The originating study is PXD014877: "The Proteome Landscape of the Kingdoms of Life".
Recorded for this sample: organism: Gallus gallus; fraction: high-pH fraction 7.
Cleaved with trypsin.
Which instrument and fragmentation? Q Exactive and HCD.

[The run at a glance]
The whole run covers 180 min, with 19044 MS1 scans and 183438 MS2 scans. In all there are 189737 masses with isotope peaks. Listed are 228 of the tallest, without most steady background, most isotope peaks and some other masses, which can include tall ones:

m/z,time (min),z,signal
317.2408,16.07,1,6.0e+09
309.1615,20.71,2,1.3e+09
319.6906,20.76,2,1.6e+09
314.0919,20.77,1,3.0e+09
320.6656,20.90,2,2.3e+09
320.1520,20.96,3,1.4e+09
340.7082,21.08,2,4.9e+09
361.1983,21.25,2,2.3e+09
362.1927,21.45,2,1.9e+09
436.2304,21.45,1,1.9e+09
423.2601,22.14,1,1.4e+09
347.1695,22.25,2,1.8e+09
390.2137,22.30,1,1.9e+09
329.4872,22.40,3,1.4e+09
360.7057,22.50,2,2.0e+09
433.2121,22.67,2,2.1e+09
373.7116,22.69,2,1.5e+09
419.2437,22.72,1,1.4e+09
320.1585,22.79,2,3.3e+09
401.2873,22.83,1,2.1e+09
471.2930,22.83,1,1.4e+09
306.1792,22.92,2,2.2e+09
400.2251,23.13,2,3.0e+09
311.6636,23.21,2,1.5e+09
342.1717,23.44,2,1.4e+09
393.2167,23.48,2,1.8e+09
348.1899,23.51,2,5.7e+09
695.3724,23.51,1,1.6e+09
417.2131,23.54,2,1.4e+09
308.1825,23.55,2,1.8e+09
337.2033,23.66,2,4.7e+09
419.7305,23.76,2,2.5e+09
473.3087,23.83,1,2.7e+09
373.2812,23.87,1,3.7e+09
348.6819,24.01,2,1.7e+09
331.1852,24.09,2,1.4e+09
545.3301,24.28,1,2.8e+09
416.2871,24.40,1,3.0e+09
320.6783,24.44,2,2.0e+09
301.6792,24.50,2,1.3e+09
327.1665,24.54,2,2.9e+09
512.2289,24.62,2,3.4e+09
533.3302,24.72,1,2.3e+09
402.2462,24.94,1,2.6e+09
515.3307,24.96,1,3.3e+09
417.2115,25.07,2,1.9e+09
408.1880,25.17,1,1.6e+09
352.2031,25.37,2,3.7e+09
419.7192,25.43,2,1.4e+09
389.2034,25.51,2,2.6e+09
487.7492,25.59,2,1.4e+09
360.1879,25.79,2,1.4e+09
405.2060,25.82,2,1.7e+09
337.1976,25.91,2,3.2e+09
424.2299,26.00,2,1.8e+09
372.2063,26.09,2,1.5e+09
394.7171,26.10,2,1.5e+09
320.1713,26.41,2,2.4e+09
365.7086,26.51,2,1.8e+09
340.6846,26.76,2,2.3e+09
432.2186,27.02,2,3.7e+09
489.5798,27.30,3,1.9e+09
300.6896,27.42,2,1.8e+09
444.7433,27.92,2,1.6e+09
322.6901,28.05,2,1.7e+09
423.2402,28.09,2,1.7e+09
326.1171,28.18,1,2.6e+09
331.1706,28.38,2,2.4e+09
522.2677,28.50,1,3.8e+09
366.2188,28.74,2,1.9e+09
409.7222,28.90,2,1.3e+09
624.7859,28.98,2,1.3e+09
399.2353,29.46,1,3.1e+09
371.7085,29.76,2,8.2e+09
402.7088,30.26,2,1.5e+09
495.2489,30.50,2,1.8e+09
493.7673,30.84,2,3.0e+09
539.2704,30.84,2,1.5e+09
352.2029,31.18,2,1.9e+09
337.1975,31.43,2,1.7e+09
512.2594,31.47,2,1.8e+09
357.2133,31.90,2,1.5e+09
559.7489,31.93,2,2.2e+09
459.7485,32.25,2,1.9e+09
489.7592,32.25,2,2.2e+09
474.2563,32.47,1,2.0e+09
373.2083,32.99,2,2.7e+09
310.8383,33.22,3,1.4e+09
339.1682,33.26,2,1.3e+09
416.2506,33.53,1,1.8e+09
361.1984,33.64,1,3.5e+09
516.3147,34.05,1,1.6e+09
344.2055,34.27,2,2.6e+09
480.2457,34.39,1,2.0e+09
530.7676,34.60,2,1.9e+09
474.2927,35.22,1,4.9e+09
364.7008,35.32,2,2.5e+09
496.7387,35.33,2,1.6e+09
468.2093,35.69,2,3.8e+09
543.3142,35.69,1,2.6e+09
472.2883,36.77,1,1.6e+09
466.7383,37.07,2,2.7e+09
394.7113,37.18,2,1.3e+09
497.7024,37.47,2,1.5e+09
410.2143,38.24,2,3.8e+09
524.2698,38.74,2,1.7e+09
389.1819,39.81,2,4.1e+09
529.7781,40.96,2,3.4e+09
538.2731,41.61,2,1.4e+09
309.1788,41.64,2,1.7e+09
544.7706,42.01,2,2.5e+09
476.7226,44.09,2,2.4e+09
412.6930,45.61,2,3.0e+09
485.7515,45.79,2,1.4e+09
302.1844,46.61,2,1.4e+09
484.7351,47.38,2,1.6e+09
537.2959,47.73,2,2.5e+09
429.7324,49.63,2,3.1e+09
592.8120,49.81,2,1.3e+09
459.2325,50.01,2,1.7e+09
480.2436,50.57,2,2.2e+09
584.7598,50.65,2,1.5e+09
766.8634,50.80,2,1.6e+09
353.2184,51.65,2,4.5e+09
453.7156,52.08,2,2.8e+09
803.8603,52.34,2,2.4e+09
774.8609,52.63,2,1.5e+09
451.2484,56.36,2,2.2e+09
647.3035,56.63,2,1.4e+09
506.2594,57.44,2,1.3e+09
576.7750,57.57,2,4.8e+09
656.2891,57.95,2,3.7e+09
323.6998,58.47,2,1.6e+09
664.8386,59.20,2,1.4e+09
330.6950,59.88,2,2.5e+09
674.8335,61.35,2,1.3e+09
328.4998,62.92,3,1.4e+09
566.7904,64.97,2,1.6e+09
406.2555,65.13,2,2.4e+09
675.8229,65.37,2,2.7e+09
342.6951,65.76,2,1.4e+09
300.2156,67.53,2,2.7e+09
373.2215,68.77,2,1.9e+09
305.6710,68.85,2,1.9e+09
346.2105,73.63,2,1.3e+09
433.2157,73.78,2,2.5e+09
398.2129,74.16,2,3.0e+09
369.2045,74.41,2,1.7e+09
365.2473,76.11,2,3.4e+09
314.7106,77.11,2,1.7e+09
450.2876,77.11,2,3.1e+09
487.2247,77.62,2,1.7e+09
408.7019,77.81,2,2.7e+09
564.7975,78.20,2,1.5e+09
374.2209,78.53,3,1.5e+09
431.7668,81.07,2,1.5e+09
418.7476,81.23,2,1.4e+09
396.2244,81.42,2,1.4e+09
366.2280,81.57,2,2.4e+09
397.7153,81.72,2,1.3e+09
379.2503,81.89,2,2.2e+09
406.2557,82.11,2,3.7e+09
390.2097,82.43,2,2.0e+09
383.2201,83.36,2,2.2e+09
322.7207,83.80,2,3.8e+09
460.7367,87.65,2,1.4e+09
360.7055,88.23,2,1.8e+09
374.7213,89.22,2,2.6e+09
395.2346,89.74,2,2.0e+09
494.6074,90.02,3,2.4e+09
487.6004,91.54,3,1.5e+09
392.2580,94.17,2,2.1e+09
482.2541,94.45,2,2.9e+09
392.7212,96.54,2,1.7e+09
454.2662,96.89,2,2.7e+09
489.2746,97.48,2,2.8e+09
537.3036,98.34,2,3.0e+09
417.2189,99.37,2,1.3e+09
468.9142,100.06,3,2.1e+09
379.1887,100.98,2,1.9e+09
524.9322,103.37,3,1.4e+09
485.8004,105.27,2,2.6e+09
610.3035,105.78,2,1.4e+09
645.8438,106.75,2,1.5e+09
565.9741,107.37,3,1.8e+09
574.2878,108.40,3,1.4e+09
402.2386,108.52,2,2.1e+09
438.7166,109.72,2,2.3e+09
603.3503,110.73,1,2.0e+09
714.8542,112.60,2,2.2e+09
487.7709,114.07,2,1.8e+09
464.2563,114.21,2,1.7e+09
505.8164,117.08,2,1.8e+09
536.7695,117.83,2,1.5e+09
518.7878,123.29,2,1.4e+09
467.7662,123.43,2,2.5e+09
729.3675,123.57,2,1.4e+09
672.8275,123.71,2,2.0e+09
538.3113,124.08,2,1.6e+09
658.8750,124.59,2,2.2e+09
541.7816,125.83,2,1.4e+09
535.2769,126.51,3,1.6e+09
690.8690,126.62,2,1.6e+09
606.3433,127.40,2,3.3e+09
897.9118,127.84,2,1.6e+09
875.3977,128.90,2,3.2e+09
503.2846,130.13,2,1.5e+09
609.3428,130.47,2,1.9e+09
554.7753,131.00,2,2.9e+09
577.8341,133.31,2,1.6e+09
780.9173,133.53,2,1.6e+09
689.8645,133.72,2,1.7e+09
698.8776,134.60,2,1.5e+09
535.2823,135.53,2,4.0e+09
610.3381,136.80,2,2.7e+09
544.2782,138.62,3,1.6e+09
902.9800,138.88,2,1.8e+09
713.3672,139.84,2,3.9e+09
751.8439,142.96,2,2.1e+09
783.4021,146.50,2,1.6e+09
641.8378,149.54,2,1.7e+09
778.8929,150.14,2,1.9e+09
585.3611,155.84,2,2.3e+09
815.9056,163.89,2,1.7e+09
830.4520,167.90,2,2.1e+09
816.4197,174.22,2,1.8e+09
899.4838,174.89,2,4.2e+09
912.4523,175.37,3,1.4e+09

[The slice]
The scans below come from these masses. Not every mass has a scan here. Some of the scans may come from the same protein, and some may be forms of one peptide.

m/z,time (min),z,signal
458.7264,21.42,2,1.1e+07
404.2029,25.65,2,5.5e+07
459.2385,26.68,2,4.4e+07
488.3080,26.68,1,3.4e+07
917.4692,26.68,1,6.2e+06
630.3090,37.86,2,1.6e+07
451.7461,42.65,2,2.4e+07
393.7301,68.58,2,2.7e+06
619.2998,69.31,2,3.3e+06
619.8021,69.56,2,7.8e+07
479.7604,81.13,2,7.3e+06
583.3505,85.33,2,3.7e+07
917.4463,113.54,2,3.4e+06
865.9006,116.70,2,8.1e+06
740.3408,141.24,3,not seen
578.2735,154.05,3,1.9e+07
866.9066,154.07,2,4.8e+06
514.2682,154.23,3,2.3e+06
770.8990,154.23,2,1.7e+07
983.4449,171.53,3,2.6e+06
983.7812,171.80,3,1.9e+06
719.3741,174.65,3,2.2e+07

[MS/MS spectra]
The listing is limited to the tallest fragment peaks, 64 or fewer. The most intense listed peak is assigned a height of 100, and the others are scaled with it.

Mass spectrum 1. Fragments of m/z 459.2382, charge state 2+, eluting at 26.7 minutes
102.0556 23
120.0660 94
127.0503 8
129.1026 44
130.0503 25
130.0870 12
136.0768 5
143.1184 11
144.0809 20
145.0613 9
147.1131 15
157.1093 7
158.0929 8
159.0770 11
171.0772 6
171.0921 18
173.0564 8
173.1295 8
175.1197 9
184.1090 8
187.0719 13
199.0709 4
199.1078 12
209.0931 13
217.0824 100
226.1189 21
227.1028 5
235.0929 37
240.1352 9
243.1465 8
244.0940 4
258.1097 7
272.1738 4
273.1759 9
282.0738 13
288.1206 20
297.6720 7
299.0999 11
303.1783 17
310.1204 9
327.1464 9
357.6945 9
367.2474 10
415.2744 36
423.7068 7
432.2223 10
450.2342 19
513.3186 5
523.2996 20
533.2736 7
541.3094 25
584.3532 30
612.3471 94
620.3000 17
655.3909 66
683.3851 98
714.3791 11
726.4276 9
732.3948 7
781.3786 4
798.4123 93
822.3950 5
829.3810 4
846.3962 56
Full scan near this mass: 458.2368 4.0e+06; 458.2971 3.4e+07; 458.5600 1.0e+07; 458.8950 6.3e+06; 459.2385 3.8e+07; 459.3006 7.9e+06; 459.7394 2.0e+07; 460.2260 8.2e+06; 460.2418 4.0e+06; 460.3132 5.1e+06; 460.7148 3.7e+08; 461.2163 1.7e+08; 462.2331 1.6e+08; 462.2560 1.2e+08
Leading candidate: RPISSAADT (prob. 99%)
Protein: Transmembrane p24 trafficking protein 3 (TMED3, A0A8V0YW72)
Peak assignments: 217.0824 is y2-H2O, 683.3851 is b7, 120.0660 is y1, 612.3471 is b6, 798.4123 is b8, 655.3909 is a7, 235.0929 is y2, 584.3532 is a6, 541.3094 is b5, 102.0556 is y1-H2O, 288.1206 is y3-H2O, 523.2996 is b5-H2O, 450.2342 is prec-H2O++, 187.0719 is internal-AD, 159.0770 is internal-SA, 367.2474 is b3, 297.6720 is b6-H2O++, 258.1097 is internal-AAD, 513.3186 is a5, 781.3786 is b8-NH3

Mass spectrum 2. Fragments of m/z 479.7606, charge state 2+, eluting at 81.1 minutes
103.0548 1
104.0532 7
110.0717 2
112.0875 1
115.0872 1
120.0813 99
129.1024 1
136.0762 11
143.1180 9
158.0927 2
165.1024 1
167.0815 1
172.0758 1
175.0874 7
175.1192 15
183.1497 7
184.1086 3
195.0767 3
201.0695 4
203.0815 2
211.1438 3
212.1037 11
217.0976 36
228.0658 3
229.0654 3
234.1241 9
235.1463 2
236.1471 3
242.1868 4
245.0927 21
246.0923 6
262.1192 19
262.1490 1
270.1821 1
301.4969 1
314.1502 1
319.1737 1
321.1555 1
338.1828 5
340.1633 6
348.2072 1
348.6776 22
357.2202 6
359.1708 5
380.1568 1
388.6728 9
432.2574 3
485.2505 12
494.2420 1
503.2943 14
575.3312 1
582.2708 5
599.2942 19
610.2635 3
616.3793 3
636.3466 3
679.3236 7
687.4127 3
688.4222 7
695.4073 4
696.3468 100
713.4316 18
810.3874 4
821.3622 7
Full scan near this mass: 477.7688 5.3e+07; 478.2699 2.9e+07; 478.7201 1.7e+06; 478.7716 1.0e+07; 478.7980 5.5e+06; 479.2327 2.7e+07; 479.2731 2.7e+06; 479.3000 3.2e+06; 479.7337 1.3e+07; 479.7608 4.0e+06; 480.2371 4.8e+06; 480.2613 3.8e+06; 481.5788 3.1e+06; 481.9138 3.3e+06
Leading candidate: MNPIALGSR (prob. 90%)
Protein: BCAS3 microtubule associated cell migration factor (BCAS3, A0A8V1AC88)
Peak assignments: 713.4316 is y7, 175.1192 is y1, 503.2943 is y5, 104.0532 is immonium M, 246.0923 is b2, 357.2202 is y7++, 616.3793 is y6, 432.2574 is y4, 229.0654 is b2-NH3, 158.0927 is y1-NH3, 319.1737 is y3, 262.1490 is y2, 112.0875 is immonium R-NH3

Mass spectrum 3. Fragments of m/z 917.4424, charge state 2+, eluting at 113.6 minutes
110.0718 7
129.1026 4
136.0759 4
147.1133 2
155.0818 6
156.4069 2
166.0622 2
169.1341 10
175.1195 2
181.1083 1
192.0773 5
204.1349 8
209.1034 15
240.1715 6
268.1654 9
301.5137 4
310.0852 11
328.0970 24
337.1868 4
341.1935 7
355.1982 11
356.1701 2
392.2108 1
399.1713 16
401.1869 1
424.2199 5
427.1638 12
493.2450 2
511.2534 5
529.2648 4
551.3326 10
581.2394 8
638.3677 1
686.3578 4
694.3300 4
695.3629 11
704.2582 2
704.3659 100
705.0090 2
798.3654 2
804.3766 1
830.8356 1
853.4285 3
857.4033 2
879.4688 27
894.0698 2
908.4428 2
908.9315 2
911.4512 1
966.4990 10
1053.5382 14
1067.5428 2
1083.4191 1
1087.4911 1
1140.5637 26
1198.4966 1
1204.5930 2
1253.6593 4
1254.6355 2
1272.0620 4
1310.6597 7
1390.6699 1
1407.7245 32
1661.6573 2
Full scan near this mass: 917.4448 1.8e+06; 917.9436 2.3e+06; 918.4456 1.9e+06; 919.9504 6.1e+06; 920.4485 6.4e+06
Leading candidate: C[+39.9949]SPVPGLSSSPSGSPLHGK (prob. 70%)
Protein: BCAS3 microtubule associated cell migration factor (BCAS3, A0A8V1AC88), if the peptide is right
Peak assignments: 704.3659 is y15++, 1407.7245 is y15, 879.4688 is y9, 1140.5637 is y12, 328.0970 is b3, 399.1713 is a4, 1053.5382 is y11, 427.1638 is b4, 695.3629 is y15-H2O++, 310.0852 is b3-H2O, 355.1982 is internal-PGLS, 966.4990 is y10, 551.3326 is y5, 268.1654 is internal-PGL, 204.1349 is y2, 581.2394 is b6, 341.1935 is y3, 110.0718 is immonium H, 1310.6597 is y14, 155.0818 is internal-PG, 694.3300 is b7, 129.1026 is y1-H2O, 529.2648 is internal-PGLSSS, 1253.6593 is y13, 147.1133 is y1, 908.9315 is prec-NH3++, 908.4428 is prec-H2O++, 638.3677 is y6

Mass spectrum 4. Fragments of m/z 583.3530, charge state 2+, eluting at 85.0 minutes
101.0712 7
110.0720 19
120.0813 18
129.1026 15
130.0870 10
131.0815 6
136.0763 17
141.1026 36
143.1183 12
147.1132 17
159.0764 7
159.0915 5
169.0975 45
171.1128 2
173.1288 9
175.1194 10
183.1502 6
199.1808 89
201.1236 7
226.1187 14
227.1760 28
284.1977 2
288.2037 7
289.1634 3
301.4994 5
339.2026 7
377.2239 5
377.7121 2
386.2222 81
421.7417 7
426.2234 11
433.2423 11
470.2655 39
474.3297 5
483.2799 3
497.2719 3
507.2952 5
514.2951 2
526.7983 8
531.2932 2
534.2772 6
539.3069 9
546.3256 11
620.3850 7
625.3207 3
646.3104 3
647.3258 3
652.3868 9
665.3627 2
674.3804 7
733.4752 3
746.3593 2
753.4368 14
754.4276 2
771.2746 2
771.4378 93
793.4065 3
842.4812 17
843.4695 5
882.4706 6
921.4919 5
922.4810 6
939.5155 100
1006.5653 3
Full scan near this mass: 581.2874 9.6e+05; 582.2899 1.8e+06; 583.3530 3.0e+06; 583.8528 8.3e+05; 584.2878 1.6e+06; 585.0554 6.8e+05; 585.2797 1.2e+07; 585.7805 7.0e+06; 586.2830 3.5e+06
Leading candidate: ILPAPQISAQK (prob. 99%)
Protein: BCAS3 microtubule associated cell migration factor (BCAS3, A0A8V1AC88)
Peak assignments: 939.5155 is y9, 771.4378 is y7, 199.1808 is a2, 386.2222 is y7++, 169.0975 is internal-PA, 470.2655 is y9++, 141.1026 is internal-PA-CO, 227.1760 is b2, 147.1132 is y1, 842.4812 is y8, 129.1026 is y1-H2O, 226.1187 is internal-PQ, 753.4368 is y7-H2O, 546.3256 is y5, 433.2423 is y4, 130.0870 is y1-NH3, 173.1288 is internal-IS-CO, 159.0764 is internal-SA, 101.0712 is immonium Q, 674.3804 is y6, 339.2026 is internal-PQI, 620.3850 is b6, 421.7417 is y8++, 201.1236 is internal-IS, 131.0815 is internal-SA-CO, 507.2952 is internal-PAPQI, 497.2719 is internal-PQISA, 733.4752 is b7, 377.7121 is y7-NH3++

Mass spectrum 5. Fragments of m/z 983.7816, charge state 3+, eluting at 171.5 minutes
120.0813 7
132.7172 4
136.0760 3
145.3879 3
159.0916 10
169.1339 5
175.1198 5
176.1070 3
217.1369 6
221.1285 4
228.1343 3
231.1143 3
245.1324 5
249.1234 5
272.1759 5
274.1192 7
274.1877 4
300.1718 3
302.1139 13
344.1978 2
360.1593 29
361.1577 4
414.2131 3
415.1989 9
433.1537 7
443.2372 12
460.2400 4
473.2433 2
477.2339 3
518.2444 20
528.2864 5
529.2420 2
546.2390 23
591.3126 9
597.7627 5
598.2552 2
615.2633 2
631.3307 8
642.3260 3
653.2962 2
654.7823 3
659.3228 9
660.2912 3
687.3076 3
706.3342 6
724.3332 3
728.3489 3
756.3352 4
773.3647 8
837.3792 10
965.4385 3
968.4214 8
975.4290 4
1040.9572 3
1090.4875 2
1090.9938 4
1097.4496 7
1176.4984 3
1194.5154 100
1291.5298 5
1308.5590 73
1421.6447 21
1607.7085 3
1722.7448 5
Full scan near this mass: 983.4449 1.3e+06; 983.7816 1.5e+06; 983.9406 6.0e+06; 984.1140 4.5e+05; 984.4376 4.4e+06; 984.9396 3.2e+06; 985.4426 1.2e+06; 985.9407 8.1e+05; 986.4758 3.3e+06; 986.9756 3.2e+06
Leading candidate: FTLDYQVITGGHYDVDC[+57.0215]YIEDPNGR with an M+2 precursor (prob. 90%)
Protein: Transmembrane p24 trafficking protein 3 (TMED3, A0A8V0YW72)
Peak assignments: 443.2372 is y4, 120.0813 is immonium F, 249.1234 is b2, 175.1198 is y1, 221.1285 is a2, 1090.9938 is y19++ 13C, 660.2912 is y11-H2O++, 231.1143 is b2-H2O, 1040.9572 is y18++, 136.0760 is immonium Y, 687.3076 is y6, 477.2339 is b4, 1090.4875 is y19++, 344.1978 is b3-H2O

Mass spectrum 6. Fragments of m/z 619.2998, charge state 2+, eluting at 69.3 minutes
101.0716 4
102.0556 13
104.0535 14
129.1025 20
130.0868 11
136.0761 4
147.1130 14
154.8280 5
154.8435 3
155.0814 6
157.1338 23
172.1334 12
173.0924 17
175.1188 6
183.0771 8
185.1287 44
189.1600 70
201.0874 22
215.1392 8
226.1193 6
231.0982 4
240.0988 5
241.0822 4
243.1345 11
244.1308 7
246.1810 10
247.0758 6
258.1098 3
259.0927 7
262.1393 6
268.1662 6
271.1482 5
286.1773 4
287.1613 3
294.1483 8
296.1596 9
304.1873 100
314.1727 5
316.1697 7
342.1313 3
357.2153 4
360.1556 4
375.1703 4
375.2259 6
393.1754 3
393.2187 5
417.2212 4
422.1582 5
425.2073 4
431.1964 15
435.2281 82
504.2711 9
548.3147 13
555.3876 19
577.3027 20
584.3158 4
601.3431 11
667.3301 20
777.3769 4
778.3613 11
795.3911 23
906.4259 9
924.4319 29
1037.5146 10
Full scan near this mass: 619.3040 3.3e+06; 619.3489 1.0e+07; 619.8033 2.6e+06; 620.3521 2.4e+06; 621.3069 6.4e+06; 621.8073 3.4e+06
Leading candidate: EALEQYEEVK (prob. 99%)
Protein: Switch-associated protein 70 (SWAP70, Q5F4B2)
Peak assignments: 924.4319 is y7, 795.3911 is y6, 201.0874 is b2, 667.3301 is y5, 129.1025 is y1-H2O, 173.0924 is a2, 147.1130 is y1, 102.0556 is a1, 130.0868 is y1-NH3, 778.3613 is y6-NH3, 1037.5146 is y8, 246.1810 is y2, 906.4259 is y7-H2O, 504.2711 is y4, 296.1596 is b3-H2O, 183.0771 is b2-H2O, 375.2259 is y3, 422.1582 is internal-YEE, 314.1727 is b3, 101.0716 is immonium Q, 286.1773 is a3, 357.2153 is y3-H2O, 425.2073 is b4-H2O, 777.3769 is y6-H2O, 136.0761 is immonium Y

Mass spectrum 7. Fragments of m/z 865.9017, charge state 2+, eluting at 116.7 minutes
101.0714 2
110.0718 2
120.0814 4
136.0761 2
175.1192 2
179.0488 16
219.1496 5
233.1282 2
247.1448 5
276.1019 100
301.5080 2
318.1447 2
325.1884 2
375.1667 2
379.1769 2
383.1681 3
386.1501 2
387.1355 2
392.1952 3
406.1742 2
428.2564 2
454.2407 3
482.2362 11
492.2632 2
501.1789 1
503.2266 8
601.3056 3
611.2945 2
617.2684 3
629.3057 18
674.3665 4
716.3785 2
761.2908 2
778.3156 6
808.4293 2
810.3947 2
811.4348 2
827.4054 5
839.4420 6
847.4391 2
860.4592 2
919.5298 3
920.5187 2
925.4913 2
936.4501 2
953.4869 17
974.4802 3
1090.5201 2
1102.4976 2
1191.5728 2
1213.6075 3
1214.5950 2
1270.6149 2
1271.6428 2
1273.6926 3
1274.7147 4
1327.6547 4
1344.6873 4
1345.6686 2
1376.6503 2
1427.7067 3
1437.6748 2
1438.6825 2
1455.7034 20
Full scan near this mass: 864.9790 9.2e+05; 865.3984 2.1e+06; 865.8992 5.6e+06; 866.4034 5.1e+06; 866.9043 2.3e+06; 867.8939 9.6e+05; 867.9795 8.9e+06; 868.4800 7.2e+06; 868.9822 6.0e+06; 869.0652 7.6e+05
Leading candidate: GTSHVFPINPYGGQPC[+57.0215] (prob. 99%)
Protein: BCAS3 microtubule associated cell migration factor (BCAS3, A0A8V1AC88)
Peak assignments: 276.1019 is y2, 1455.7034 is b14, 629.3057 is b6, 953.4869 is b9, 179.0488 is y1, 482.2362 is b5, 503.2266 is internal-PYGGQ, 778.3156 is y7, 839.4420 is b8, 219.1496 is internal-VF-CO, 247.1448 is internal-VF, 120.0814 is immonium F, 1327.6547 is b13, 1213.6075 is b11, 454.2407 is a5, 383.1681 is b4, 1427.7067 is a14, 936.4501 is b9-NH3, 1438.6825 is b14-NH3, 1270.6149 is b12, 110.0718 is immonium H, 136.0761 is immonium Y, 325.1884 is internal-PIN, 1102.4976 is y10, 387.1355 is y3-NH3, 386.1501 is y3-H2O, 761.2908 is y7-NH3, 611.2945 is b6-H2O, 375.1667 is internal-NPY, 318.1447 is internal-PYG, 101.0714 is immonium Q, 406.1742 is internal-YGGQ, 925.4913 is a9, 501.1789 is y5-NH3

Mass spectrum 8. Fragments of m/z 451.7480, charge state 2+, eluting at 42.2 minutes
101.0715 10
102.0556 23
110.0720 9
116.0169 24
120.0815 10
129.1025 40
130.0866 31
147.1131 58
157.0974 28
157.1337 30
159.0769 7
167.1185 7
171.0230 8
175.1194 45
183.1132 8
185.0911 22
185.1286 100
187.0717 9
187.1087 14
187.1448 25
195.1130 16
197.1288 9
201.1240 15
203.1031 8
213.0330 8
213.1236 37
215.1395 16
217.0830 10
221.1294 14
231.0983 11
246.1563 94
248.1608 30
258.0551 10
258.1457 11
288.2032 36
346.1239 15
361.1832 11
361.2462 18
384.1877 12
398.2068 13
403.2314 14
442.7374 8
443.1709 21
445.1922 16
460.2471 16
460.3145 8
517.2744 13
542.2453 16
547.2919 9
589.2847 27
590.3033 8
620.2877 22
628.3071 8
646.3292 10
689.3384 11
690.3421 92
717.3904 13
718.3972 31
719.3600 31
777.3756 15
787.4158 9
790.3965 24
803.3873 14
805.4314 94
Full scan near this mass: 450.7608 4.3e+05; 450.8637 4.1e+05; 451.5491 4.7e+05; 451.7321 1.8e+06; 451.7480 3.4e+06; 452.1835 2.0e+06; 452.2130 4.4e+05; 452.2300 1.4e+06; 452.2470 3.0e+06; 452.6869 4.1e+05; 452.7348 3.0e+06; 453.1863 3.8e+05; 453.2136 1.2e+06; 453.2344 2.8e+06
Leading candidate: PSEEVLTK (prob. 90%)
Protein: A-kinase anchoring protein 17A (AKAP17A, A0A8V0XBZ5)
Peak assignments: 805.4314 is y7, 147.1131 is y1, 129.1025 is y1-H2O, 718.3972 is y6, 130.0866 is y1-NH3, 248.1608 is y2, 157.0974 is a2, 102.0556 is immonium E, 185.0911 is b2, 361.2462 is y3, 542.2453 is b5, 445.1922 is internal-SEEV, 346.1239 is internal-SEE, 787.4158 is y7-H2O, 442.7374 is prec-H2O++, 460.3145 is y4

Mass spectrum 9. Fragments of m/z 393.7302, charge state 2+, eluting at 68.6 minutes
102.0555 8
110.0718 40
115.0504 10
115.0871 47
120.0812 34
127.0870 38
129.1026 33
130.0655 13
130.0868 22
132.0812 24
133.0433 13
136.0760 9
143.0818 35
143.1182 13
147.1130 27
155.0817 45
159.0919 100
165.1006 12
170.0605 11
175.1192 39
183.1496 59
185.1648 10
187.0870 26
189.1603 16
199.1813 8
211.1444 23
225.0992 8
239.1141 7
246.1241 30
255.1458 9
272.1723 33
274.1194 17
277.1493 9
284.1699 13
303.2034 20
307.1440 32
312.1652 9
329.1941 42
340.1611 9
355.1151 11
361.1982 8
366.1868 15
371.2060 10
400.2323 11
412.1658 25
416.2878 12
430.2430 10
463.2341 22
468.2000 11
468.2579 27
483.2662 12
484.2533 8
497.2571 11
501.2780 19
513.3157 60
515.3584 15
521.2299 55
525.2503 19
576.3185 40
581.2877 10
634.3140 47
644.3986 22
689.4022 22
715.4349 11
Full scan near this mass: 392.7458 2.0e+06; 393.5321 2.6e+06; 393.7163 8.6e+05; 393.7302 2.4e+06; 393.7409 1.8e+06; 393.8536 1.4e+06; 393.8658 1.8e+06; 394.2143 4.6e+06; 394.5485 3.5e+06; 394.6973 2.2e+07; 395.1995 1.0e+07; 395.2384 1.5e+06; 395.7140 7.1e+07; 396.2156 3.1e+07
Leading candidate: PLLGVC[+57.0215]K (prob. 98%)
Protein: BCAS3 microtubule associated cell migration factor (BCAS3, A0A8V1AC88)
Peak assignments: 183.1496 is a2, 576.3185 is y5, 129.1026 is y1-H2O, 307.1440 is y2, 147.1130 is y1, 211.1444 is b2, 130.0868 is y1-NH3, 689.4022 is y6, 463.2341 is y4, 133.0433 is immonium C(cam)

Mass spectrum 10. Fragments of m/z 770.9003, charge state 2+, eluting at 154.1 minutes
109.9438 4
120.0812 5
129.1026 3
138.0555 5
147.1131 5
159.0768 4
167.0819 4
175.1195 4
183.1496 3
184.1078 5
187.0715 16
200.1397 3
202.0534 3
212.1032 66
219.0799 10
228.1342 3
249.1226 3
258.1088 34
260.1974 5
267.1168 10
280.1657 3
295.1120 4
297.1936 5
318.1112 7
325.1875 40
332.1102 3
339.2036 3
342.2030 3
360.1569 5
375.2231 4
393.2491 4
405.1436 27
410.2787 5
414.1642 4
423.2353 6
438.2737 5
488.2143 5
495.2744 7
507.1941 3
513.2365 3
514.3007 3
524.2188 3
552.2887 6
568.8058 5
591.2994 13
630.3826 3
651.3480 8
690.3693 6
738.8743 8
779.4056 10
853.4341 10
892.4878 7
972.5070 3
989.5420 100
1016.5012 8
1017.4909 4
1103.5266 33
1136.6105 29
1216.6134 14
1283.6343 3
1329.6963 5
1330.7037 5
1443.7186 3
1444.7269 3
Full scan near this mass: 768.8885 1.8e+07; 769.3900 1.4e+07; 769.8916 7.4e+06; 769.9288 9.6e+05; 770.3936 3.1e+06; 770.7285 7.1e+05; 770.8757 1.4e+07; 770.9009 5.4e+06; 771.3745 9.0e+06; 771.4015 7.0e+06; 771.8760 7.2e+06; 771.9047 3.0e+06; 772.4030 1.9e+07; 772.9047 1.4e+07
Leading candidate: PNIISYYVSEDLK (prob. 99%)
Protein: Switch-associated protein 70 (SWAP70, Q5F4B2)
Peak assignments: 212.1032 is b2, 325.1875 is b3, 1103.5266 is y9, 1216.6134 is y10, 591.2994 is y5, 853.4341 is y7, 1016.5012 is y8, 690.3693 is y6, 260.1974 is y2, 1330.7037 is y11 13C, 1329.6963 is y11, 147.1131 is y1, 410.2787 is a4, 297.1936 is a3, 438.2737 is b4, 184.1078 is a2, 375.2231 is y3, 414.1642 is internal-SYY, 513.2365 is internal-SYYV, 129.1026 is y1-H2O, 332.1102 is internal-SED

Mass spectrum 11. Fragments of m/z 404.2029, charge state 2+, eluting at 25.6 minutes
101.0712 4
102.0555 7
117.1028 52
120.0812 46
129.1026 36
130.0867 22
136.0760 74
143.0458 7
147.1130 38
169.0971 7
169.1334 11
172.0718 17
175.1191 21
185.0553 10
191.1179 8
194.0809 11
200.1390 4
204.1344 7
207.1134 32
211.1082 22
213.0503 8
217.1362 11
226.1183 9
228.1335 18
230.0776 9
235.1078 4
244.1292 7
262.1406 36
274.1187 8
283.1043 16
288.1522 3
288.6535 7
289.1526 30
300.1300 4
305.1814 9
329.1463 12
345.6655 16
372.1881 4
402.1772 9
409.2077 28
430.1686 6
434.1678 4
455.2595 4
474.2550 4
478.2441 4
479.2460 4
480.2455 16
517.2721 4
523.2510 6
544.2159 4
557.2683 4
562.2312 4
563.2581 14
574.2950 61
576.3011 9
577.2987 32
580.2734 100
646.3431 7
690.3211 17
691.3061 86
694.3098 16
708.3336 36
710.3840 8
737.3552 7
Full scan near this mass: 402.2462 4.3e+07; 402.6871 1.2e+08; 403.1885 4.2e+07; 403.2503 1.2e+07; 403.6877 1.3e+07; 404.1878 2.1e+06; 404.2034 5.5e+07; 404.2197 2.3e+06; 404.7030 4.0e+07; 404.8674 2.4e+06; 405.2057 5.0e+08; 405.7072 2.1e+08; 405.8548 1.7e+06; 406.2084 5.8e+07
Leading candidate: VQGNFDK (prob. 98%)
Protein: Switch-associated protein 70 (SWAP70, Q5F4B2)
Peak assignments: 580.2734 is y5, 691.3061 is y6-NH3, 120.0812 is immonium F, 147.1130 is y1, 708.3336 is y6, 262.1406 is y2, 129.1026 is y1-H2O, 409.2077 is y3, 211.1082 is b2-NH3, 130.0867 is y1-NH3, 228.1335 is b2, 690.3211 is y6-H2O, 172.0718 is internal-GN, 345.6655 is y6-H2O++, 244.1292 is y2-H2O, 523.2510 is y4, 101.0712 is immonium Q, 434.1678 is internal-GNFD, 200.1390 is a2, 300.1300 is internal-QGN

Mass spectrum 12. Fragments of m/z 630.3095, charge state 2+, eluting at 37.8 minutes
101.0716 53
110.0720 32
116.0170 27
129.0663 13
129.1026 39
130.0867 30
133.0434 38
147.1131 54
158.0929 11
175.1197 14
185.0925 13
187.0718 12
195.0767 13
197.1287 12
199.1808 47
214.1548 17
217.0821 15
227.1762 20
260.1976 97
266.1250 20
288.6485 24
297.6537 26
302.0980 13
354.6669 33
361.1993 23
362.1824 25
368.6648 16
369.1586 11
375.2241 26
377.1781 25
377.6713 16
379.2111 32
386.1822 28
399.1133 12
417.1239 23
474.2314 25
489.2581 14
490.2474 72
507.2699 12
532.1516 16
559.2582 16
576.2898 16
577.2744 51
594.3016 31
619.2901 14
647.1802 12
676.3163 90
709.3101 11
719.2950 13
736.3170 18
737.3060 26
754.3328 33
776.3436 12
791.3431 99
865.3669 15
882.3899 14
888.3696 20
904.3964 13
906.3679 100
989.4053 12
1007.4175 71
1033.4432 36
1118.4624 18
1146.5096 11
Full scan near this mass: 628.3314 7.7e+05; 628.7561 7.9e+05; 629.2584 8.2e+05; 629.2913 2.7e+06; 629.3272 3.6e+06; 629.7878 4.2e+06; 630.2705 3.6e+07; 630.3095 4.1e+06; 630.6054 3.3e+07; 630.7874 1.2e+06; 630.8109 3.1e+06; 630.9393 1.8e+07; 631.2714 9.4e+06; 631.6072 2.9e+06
Leading candidate: LLEQEQNEEK (prob. 90%)
Protein: A-kinase anchoring protein 17A (AKAP17A, A0A8V0XBZ5)
Peak assignments: 147.1131 is y1, 101.0716 is immonium Q, 199.1808 is a2, 129.1026 is y1-H2O, 1033.4432 is y8, 130.0867 is y1-NH3, 227.1762 is b2, 904.3964 is y7, 776.3436 is y6
Probable co-eluting peptide: QLHQSC[+57.0215]QTDDGEDDLK (3+, m/z 630.27): 260.1976 is y2, 375.2241 is y3, 379.2111 is b3, 490.2474 is y4, 507.2699 is b4, 594.3016 is b5, 619.2901 is y5, 676.3163 is y6, 754.3328 is b6, 791.3431 is y7, 882.3899 is b7, 906.3679 is y8, 1007.4175 is y9

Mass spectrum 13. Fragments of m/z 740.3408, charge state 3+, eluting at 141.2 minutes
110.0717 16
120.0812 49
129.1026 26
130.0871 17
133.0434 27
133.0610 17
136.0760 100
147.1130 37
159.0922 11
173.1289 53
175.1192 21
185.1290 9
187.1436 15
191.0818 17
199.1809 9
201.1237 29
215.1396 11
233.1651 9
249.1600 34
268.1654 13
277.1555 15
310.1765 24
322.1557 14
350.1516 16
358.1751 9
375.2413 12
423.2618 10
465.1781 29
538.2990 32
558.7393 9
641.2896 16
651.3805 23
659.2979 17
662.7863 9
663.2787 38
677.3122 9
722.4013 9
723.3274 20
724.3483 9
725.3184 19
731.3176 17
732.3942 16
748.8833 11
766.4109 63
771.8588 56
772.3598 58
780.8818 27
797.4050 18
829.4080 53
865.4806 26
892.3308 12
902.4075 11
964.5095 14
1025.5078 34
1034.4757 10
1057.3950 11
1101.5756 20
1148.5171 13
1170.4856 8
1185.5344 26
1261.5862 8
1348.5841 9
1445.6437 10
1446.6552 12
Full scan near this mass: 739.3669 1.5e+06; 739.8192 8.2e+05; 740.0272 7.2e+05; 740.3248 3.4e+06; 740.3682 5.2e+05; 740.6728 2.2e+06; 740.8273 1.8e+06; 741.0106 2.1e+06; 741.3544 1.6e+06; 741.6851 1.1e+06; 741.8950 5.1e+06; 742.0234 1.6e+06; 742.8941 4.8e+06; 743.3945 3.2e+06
Leading candidate: SIGSSGTSPPYC[+57.0215]C[+57.0215]VDLYSLR (prob. 99%)
Protein: BCAS3 microtubule associated cell migration factor (BCAS3, A0A8V1AC88)
Peak assignments: 136.0760 is immonium Y, 766.4109 is y6, 772.3598 is y12++ 13C, 771.8588 is y12++, 173.1289 is a2, 1025.5078 is y8, 538.2990 is y4, 201.1237 is b2, 133.0434 is immonium C(cam), 865.4806 is y7, 1185.5344 is y9, 651.3805 is y5, 175.1192 is y1, 723.3274 is y11++, 659.2979 is b8-H2O, 375.2413 is y3, 1446.6552 is y11 13C, 1445.6437 is y11, 1034.4757 is b11, 677.3122 is b8, 358.1751 is internal-PPY

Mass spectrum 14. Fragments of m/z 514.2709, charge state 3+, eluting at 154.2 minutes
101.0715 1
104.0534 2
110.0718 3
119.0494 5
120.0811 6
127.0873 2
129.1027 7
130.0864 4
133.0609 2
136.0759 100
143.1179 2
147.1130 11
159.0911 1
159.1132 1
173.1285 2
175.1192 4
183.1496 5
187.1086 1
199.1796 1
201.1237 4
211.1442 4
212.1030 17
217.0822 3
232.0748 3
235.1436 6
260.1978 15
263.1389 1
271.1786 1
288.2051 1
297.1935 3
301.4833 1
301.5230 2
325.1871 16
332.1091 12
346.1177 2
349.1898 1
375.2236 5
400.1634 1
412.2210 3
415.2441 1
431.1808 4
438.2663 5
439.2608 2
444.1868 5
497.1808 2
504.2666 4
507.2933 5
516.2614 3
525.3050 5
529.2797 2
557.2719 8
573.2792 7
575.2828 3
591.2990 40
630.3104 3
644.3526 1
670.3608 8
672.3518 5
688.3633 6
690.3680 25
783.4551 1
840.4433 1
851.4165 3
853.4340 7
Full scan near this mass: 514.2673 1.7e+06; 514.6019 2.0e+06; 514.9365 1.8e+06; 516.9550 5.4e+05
Same neutral mass as scan 10, in a different charge state and at about the same time. The peaks in common include that scan's b3, b4, y1, y2, y3, y5, y6 and y7.
Leading candidate: PNIISYYVSEDLK (prob. 90%)
Protein: Switch-associated protein 70 (SWAP70, Q5F4B2)
Peak assignments: 136.0759 is immonium Y, 591.2990 is y5, 690.3680 is y6, 212.1030 is b2, 325.1871 is b3, 260.1978 is y2, 332.1091 is internal-SED, 147.1130 is y1, 670.3608 is b6-H2O, 853.4340 is y7, 129.1027 is y1-H2O, 235.1436 is internal-YV-CO, 688.3633 is b6, 525.3050 is b5, 438.2663 is b4, 507.2933 is b5-H2O, 672.3518 is y6-H2O, 375.2236 is y3, 504.2666 is y4, 201.1237 is internal-IS, 130.0864 is y1-NH3, 431.1808 is internal-VSED, 217.0822 is internal-SE, 297.1935 is a3, 173.1285 is internal-IS-CO, 187.1086 is internal-VS, 263.1389 is internal-YV, 159.1132 is internal-VS-CO

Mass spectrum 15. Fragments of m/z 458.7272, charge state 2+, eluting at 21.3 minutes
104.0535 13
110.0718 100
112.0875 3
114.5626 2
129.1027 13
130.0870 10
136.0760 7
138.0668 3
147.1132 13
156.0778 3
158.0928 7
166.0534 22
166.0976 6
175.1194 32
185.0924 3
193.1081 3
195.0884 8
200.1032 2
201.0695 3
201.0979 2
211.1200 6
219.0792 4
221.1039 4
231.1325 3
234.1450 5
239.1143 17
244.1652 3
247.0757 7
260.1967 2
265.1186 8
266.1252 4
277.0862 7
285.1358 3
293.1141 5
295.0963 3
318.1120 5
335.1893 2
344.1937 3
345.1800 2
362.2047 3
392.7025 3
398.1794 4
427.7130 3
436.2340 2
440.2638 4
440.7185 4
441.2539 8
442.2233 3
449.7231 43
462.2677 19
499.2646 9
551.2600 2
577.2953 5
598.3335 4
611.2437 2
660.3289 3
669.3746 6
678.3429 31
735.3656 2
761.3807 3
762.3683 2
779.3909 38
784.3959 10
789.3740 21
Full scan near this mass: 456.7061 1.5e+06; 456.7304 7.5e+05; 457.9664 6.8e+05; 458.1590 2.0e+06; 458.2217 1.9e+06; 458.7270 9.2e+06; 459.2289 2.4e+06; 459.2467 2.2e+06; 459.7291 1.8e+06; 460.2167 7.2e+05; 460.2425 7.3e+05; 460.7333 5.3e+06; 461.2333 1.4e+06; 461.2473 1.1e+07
Leading candidate: MDAVHQSK with an M+1 precursor (prob. 90%)
Protein: A-kinase anchoring protein 17A (AKAP17A, A0A8V0XBZ5)
Peak assignments: 110.0718 is immonium H, 129.1027 is y1-H2O, 147.1132 is y1, 104.0535 is immonium M, 784.3959 is y7, 130.0870 is y1-NH3, 499.2646 is y4, 247.0757 is b2, 669.3746 is y6, 234.1450 is y2, 318.1120 is b3, 219.0792 is a2, 598.3335 is y5, 392.7025 is y7++, 344.1937 is y3-H2O, 362.2047 is y3, 345.1800 is y3-NH3, 436.2340 is internal-AVHQ, 335.1893 is y6++

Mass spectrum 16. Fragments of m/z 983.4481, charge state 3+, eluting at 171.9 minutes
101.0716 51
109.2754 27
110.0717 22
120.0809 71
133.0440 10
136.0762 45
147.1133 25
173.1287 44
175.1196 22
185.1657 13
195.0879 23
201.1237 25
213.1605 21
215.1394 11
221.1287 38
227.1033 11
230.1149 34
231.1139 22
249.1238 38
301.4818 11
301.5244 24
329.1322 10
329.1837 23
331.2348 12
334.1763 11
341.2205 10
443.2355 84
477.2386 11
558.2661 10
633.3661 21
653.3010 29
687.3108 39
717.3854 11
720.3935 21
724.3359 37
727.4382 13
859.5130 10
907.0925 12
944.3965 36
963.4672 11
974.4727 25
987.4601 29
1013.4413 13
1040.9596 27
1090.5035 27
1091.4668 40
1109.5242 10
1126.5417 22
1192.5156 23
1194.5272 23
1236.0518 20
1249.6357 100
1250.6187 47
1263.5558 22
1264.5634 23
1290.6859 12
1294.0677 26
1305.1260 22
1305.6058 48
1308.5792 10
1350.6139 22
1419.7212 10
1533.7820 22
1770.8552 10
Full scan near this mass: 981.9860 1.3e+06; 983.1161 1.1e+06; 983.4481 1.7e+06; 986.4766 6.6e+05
Leading candidate: FTLDYQVITGGHYDVDC[+57.0215]YIEDPNGR with an M+1 precursor (prob. 90%)
Protein: Transmembrane p24 trafficking protein 3 (TMED3, A0A8V0YW72)
Peak assignments: 443.2355 is y4, 120.0809 is immonium F, 101.0716 is immonium Q, 136.0762 is immonium Y, 687.3108 is y6, 221.1287 is a2, 249.1238 is b2, 1040.9596 is y18++, 1090.5035 is y19++, 329.1837 is internal-ITGG, 175.1196 is y1, 110.0717 is immonium H, 231.1139 is b2-H2O, 1236.0518 is y21++, 477.2386 is b4, 963.4672 is y8, 558.2661 is y5, 133.0440 is immonium C(cam), 341.2205 is internal-QVI

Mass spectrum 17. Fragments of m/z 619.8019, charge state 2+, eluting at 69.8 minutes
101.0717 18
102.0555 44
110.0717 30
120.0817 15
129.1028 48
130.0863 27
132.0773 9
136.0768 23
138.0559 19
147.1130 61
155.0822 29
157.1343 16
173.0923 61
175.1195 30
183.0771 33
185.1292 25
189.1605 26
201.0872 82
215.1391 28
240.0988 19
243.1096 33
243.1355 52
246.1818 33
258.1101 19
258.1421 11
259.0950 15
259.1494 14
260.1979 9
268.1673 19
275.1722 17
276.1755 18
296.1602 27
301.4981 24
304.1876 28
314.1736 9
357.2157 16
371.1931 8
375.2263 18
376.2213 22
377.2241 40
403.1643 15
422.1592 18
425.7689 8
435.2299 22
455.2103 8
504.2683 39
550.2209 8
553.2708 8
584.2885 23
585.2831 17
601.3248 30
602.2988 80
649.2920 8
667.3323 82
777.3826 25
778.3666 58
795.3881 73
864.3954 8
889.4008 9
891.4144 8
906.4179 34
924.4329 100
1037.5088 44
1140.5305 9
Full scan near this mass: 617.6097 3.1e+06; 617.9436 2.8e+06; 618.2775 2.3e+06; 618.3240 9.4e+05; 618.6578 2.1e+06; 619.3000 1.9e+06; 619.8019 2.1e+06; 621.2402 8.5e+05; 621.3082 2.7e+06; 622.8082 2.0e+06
Leading candidate: EALEQYEEVK with an M+1 precursor (prob. 99%)
Protein: Switch-associated protein 70 (SWAP70, Q5F4B2)
Peak assignments: 924.4329 is y7, 201.0872 is b2, 667.3323 is y5, 795.3881 is y6, 147.1130 is y1, 173.0923 is a2, 778.3666 is y6-NH3, 243.1355 is internal-LE, 129.1028 is y1-H2O, 1037.5088 is y8, 102.0555 is a1, 504.2683 is y4, 906.4179 is y7-H2O, 183.0771 is b2-H2O, 246.1818 is y2, 215.1391 is internal-LE-CO, 130.0863 is y1-NH3, 296.1602 is b3-H2O, 777.3826 is y6-H2O, 185.1292 is internal-AL, 136.0768 is immonium Y, 258.1101 is internal-EQ, 240.0988 is internal-EQ-H2O, 375.2263 is y3, 101.0717 is immonium Q, 422.1592 is internal-YEE, 157.1343 is internal-AL-CO, 357.2157 is y3-H2O, 259.0950 is internal-EE, 314.1736 is b3, 371.1931 is internal-LEQ

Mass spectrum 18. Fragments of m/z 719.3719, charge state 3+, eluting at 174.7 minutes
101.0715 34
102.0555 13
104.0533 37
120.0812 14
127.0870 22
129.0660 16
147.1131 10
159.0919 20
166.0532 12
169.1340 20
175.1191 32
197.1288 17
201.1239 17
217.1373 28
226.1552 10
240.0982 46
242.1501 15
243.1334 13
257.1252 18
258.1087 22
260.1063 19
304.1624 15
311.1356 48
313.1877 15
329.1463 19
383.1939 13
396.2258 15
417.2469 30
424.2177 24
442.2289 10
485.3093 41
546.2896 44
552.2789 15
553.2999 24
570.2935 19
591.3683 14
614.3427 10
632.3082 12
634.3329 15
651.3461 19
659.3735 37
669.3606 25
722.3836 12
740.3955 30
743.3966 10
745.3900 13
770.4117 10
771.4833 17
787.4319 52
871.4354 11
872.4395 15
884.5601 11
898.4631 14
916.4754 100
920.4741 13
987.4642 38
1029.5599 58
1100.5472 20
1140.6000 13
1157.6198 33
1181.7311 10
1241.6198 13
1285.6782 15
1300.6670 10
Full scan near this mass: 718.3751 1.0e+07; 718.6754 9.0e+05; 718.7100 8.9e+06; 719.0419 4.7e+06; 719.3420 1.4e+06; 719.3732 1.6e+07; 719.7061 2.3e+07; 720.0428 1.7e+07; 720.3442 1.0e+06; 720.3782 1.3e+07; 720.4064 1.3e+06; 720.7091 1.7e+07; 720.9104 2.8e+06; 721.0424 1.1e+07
Leading candidate: EQALQVAMQQLEQLELER (prob. 99%)
Protein: Switch-associated protein 70 (SWAP70, Q5F4B2)
Peak assignments: 916.4754 is y7, 1029.5599 is y8, 787.4319 is y6, 311.1356 is b3-H2O, 240.0982 is b2-H2O, 546.2896 is y4, 104.0533 is immonium M, 659.3735 is y5, 101.0715 is immonium Q, 1157.6198 is y9, 175.1191 is y1, 417.2469 is y3, 740.3955 is b7, 669.3606 is b6, 424.2177 is b4-H2O, 258.1087 is b2, 570.2935 is b5, 329.1463 is b3, 260.1063 is internal-MQ, 651.3461 is b6-H2O, 257.1252 is internal-QQ, 313.1877 is internal-QAL, 304.1624 is y2, 242.1501 is internal-LQ, 552.2789 is b5-H2O, 1285.6782 is y10, 634.3329 is y10-H2O++, 898.4631 is y7-H2O, 102.0555 is a1, 243.1334 is internal-LE, 1140.6000 is y9-NH3, 722.3836 is b7-H2O, 871.4354 is b8, 770.4117 is y6-NH3, 442.2289 is b4

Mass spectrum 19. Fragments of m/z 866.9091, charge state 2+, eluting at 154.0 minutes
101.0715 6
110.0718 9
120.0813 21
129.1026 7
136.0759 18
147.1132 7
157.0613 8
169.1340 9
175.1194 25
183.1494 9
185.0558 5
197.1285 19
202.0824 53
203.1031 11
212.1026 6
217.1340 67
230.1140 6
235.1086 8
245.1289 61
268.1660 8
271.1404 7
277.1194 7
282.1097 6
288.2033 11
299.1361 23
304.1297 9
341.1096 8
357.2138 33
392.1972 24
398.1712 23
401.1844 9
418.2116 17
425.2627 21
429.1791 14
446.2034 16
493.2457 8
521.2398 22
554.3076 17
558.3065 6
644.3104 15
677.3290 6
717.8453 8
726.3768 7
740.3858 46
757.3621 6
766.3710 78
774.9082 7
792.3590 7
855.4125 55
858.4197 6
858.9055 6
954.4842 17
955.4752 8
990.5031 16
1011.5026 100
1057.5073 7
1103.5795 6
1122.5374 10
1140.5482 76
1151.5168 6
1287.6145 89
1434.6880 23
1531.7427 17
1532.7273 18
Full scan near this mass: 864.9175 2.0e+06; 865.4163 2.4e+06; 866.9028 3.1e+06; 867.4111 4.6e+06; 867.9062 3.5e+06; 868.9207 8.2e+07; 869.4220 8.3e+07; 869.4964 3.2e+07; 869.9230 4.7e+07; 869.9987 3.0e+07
Leading candidate: SNPFFEGVDWEHIR (prob. 99%)
Protein: non-specific serine/threonine protein kinase (STK38, A0A8V0ZZK5)
Peak assignments: 1011.5026 is y8, 1287.6145 is y10, 766.3710 is y12++, 1140.5482 is y9, 217.1340 is internal-PF-CO, 245.1289 is internal-PF, 855.4125 is y6, 202.0824 is b2, 740.3858 is y5, 175.1194 is y1, 392.1972 is internal-PFF, 1434.6880 is y11, 299.1361 is b3, 521.2398 is internal-PFFE, 425.2627 is y3, 120.0813 is immonium F, 554.3076 is y4, 1531.7427 is y12, 418.2116 is a4, 954.4842 is y7, 446.2034 is b4, 644.3104 is y10++, 429.1791 is b4-NH3, 288.2033 is y2, 1122.5374 is y9-H2O, 110.0718 is immonium H, 401.1844 is internal-VDW, 717.8453 is y11++, 277.1194 is internal-FE, 271.1404 is a3, 212.1026 is internal-NP, 757.3621 is y12-H2O++, 282.1097 is b3-NH3, 677.3290 is internal-PFFEGV, 185.0558 is b2-NH3

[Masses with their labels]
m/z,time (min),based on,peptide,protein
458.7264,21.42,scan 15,MDAVHQSK with an M+1 precursor,AKAP17A
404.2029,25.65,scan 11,VQGNFDK,SWAP70
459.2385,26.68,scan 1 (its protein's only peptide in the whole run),RPISSAADT,TMED3 (rests on one peptide)
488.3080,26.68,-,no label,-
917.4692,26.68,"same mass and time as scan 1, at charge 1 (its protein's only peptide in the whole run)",RPISSAADT,TMED3 (rests on one peptide)
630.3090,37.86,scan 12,LLEQEQNEEK,AKAP17A
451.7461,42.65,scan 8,PSEEVLTK,AKAP17A
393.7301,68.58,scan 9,PLLGVC[+57.0215]K,BCAS3
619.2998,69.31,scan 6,EALEQYEEVK,SWAP70
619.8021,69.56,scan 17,EALEQYEEVK with an M+1 precursor,SWAP70
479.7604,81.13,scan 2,MNPIALGSR,BCAS3
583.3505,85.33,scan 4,ILPAPQISAQK,BCAS3
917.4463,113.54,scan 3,C[+39.9949]SPVPGLSSSPSGSPLHGK (uncertain),"BCAS3, if the peptide is right"
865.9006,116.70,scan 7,GTSHVFPINPYGGQPC[+57.0215],BCAS3
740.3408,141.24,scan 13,SIGSSGTSPPYC[+57.0215]C[+57.0215]VDLYSLR,BCAS3
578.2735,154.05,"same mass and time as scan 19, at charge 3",SNPFFEGVDWEHIR,STK38
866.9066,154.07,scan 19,SNPFFEGVDWEHIR,STK38
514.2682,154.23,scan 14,PNIISYYVSEDLK,SWAP70
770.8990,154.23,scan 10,PNIISYYVSEDLK,SWAP70
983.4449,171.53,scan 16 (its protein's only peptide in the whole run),FTLDYQVITGGHYDVDC[+57.0215]YIEDPNGR with an M+1 precursor,TMED3 (rests on one peptide)
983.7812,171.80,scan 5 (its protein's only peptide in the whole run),FTLDYQVITGGHYDVDC[+57.0215]YIEDPNGR with an M+2 precursor,TMED3 (rests on one peptide)
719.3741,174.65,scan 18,EQALQVAMQQLEQLELER,SWAP70

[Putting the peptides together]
- Scans 1, 5 and 16: 2 peptides of Transmembrane p24 trafficking protein 3 (TMED3, A0A8V0YW72). These scans cover residues 50-74 and 208-216 of its 216 residues.
- Scans 2, 4, 7, 9 and 13: 5 peptides of BCAS3 microtubule associated cell migration factor (BCAS3, A0A8V1AC88). These scans cover residues 124-134, 143-169, 226-234 and 423-438 of its 909 residues. Scan 3 may belong here too.
- Scans 6, 10, 11, 14, 17 and 18: 4 peptides of Switch-associated protein 70 (SWAP70, Q5F4B2). These scans cover residues 81-87, 236-248, 493-510 and 512-521 of its 586 residues.
- Scans 8, 12 and 15: 3 peptides of A-kinase anchoring protein 17A (AKAP17A, A0A8V0XBZ5). These scans cover residues 169-176, 388-397 and 447-454 of its 686 residues.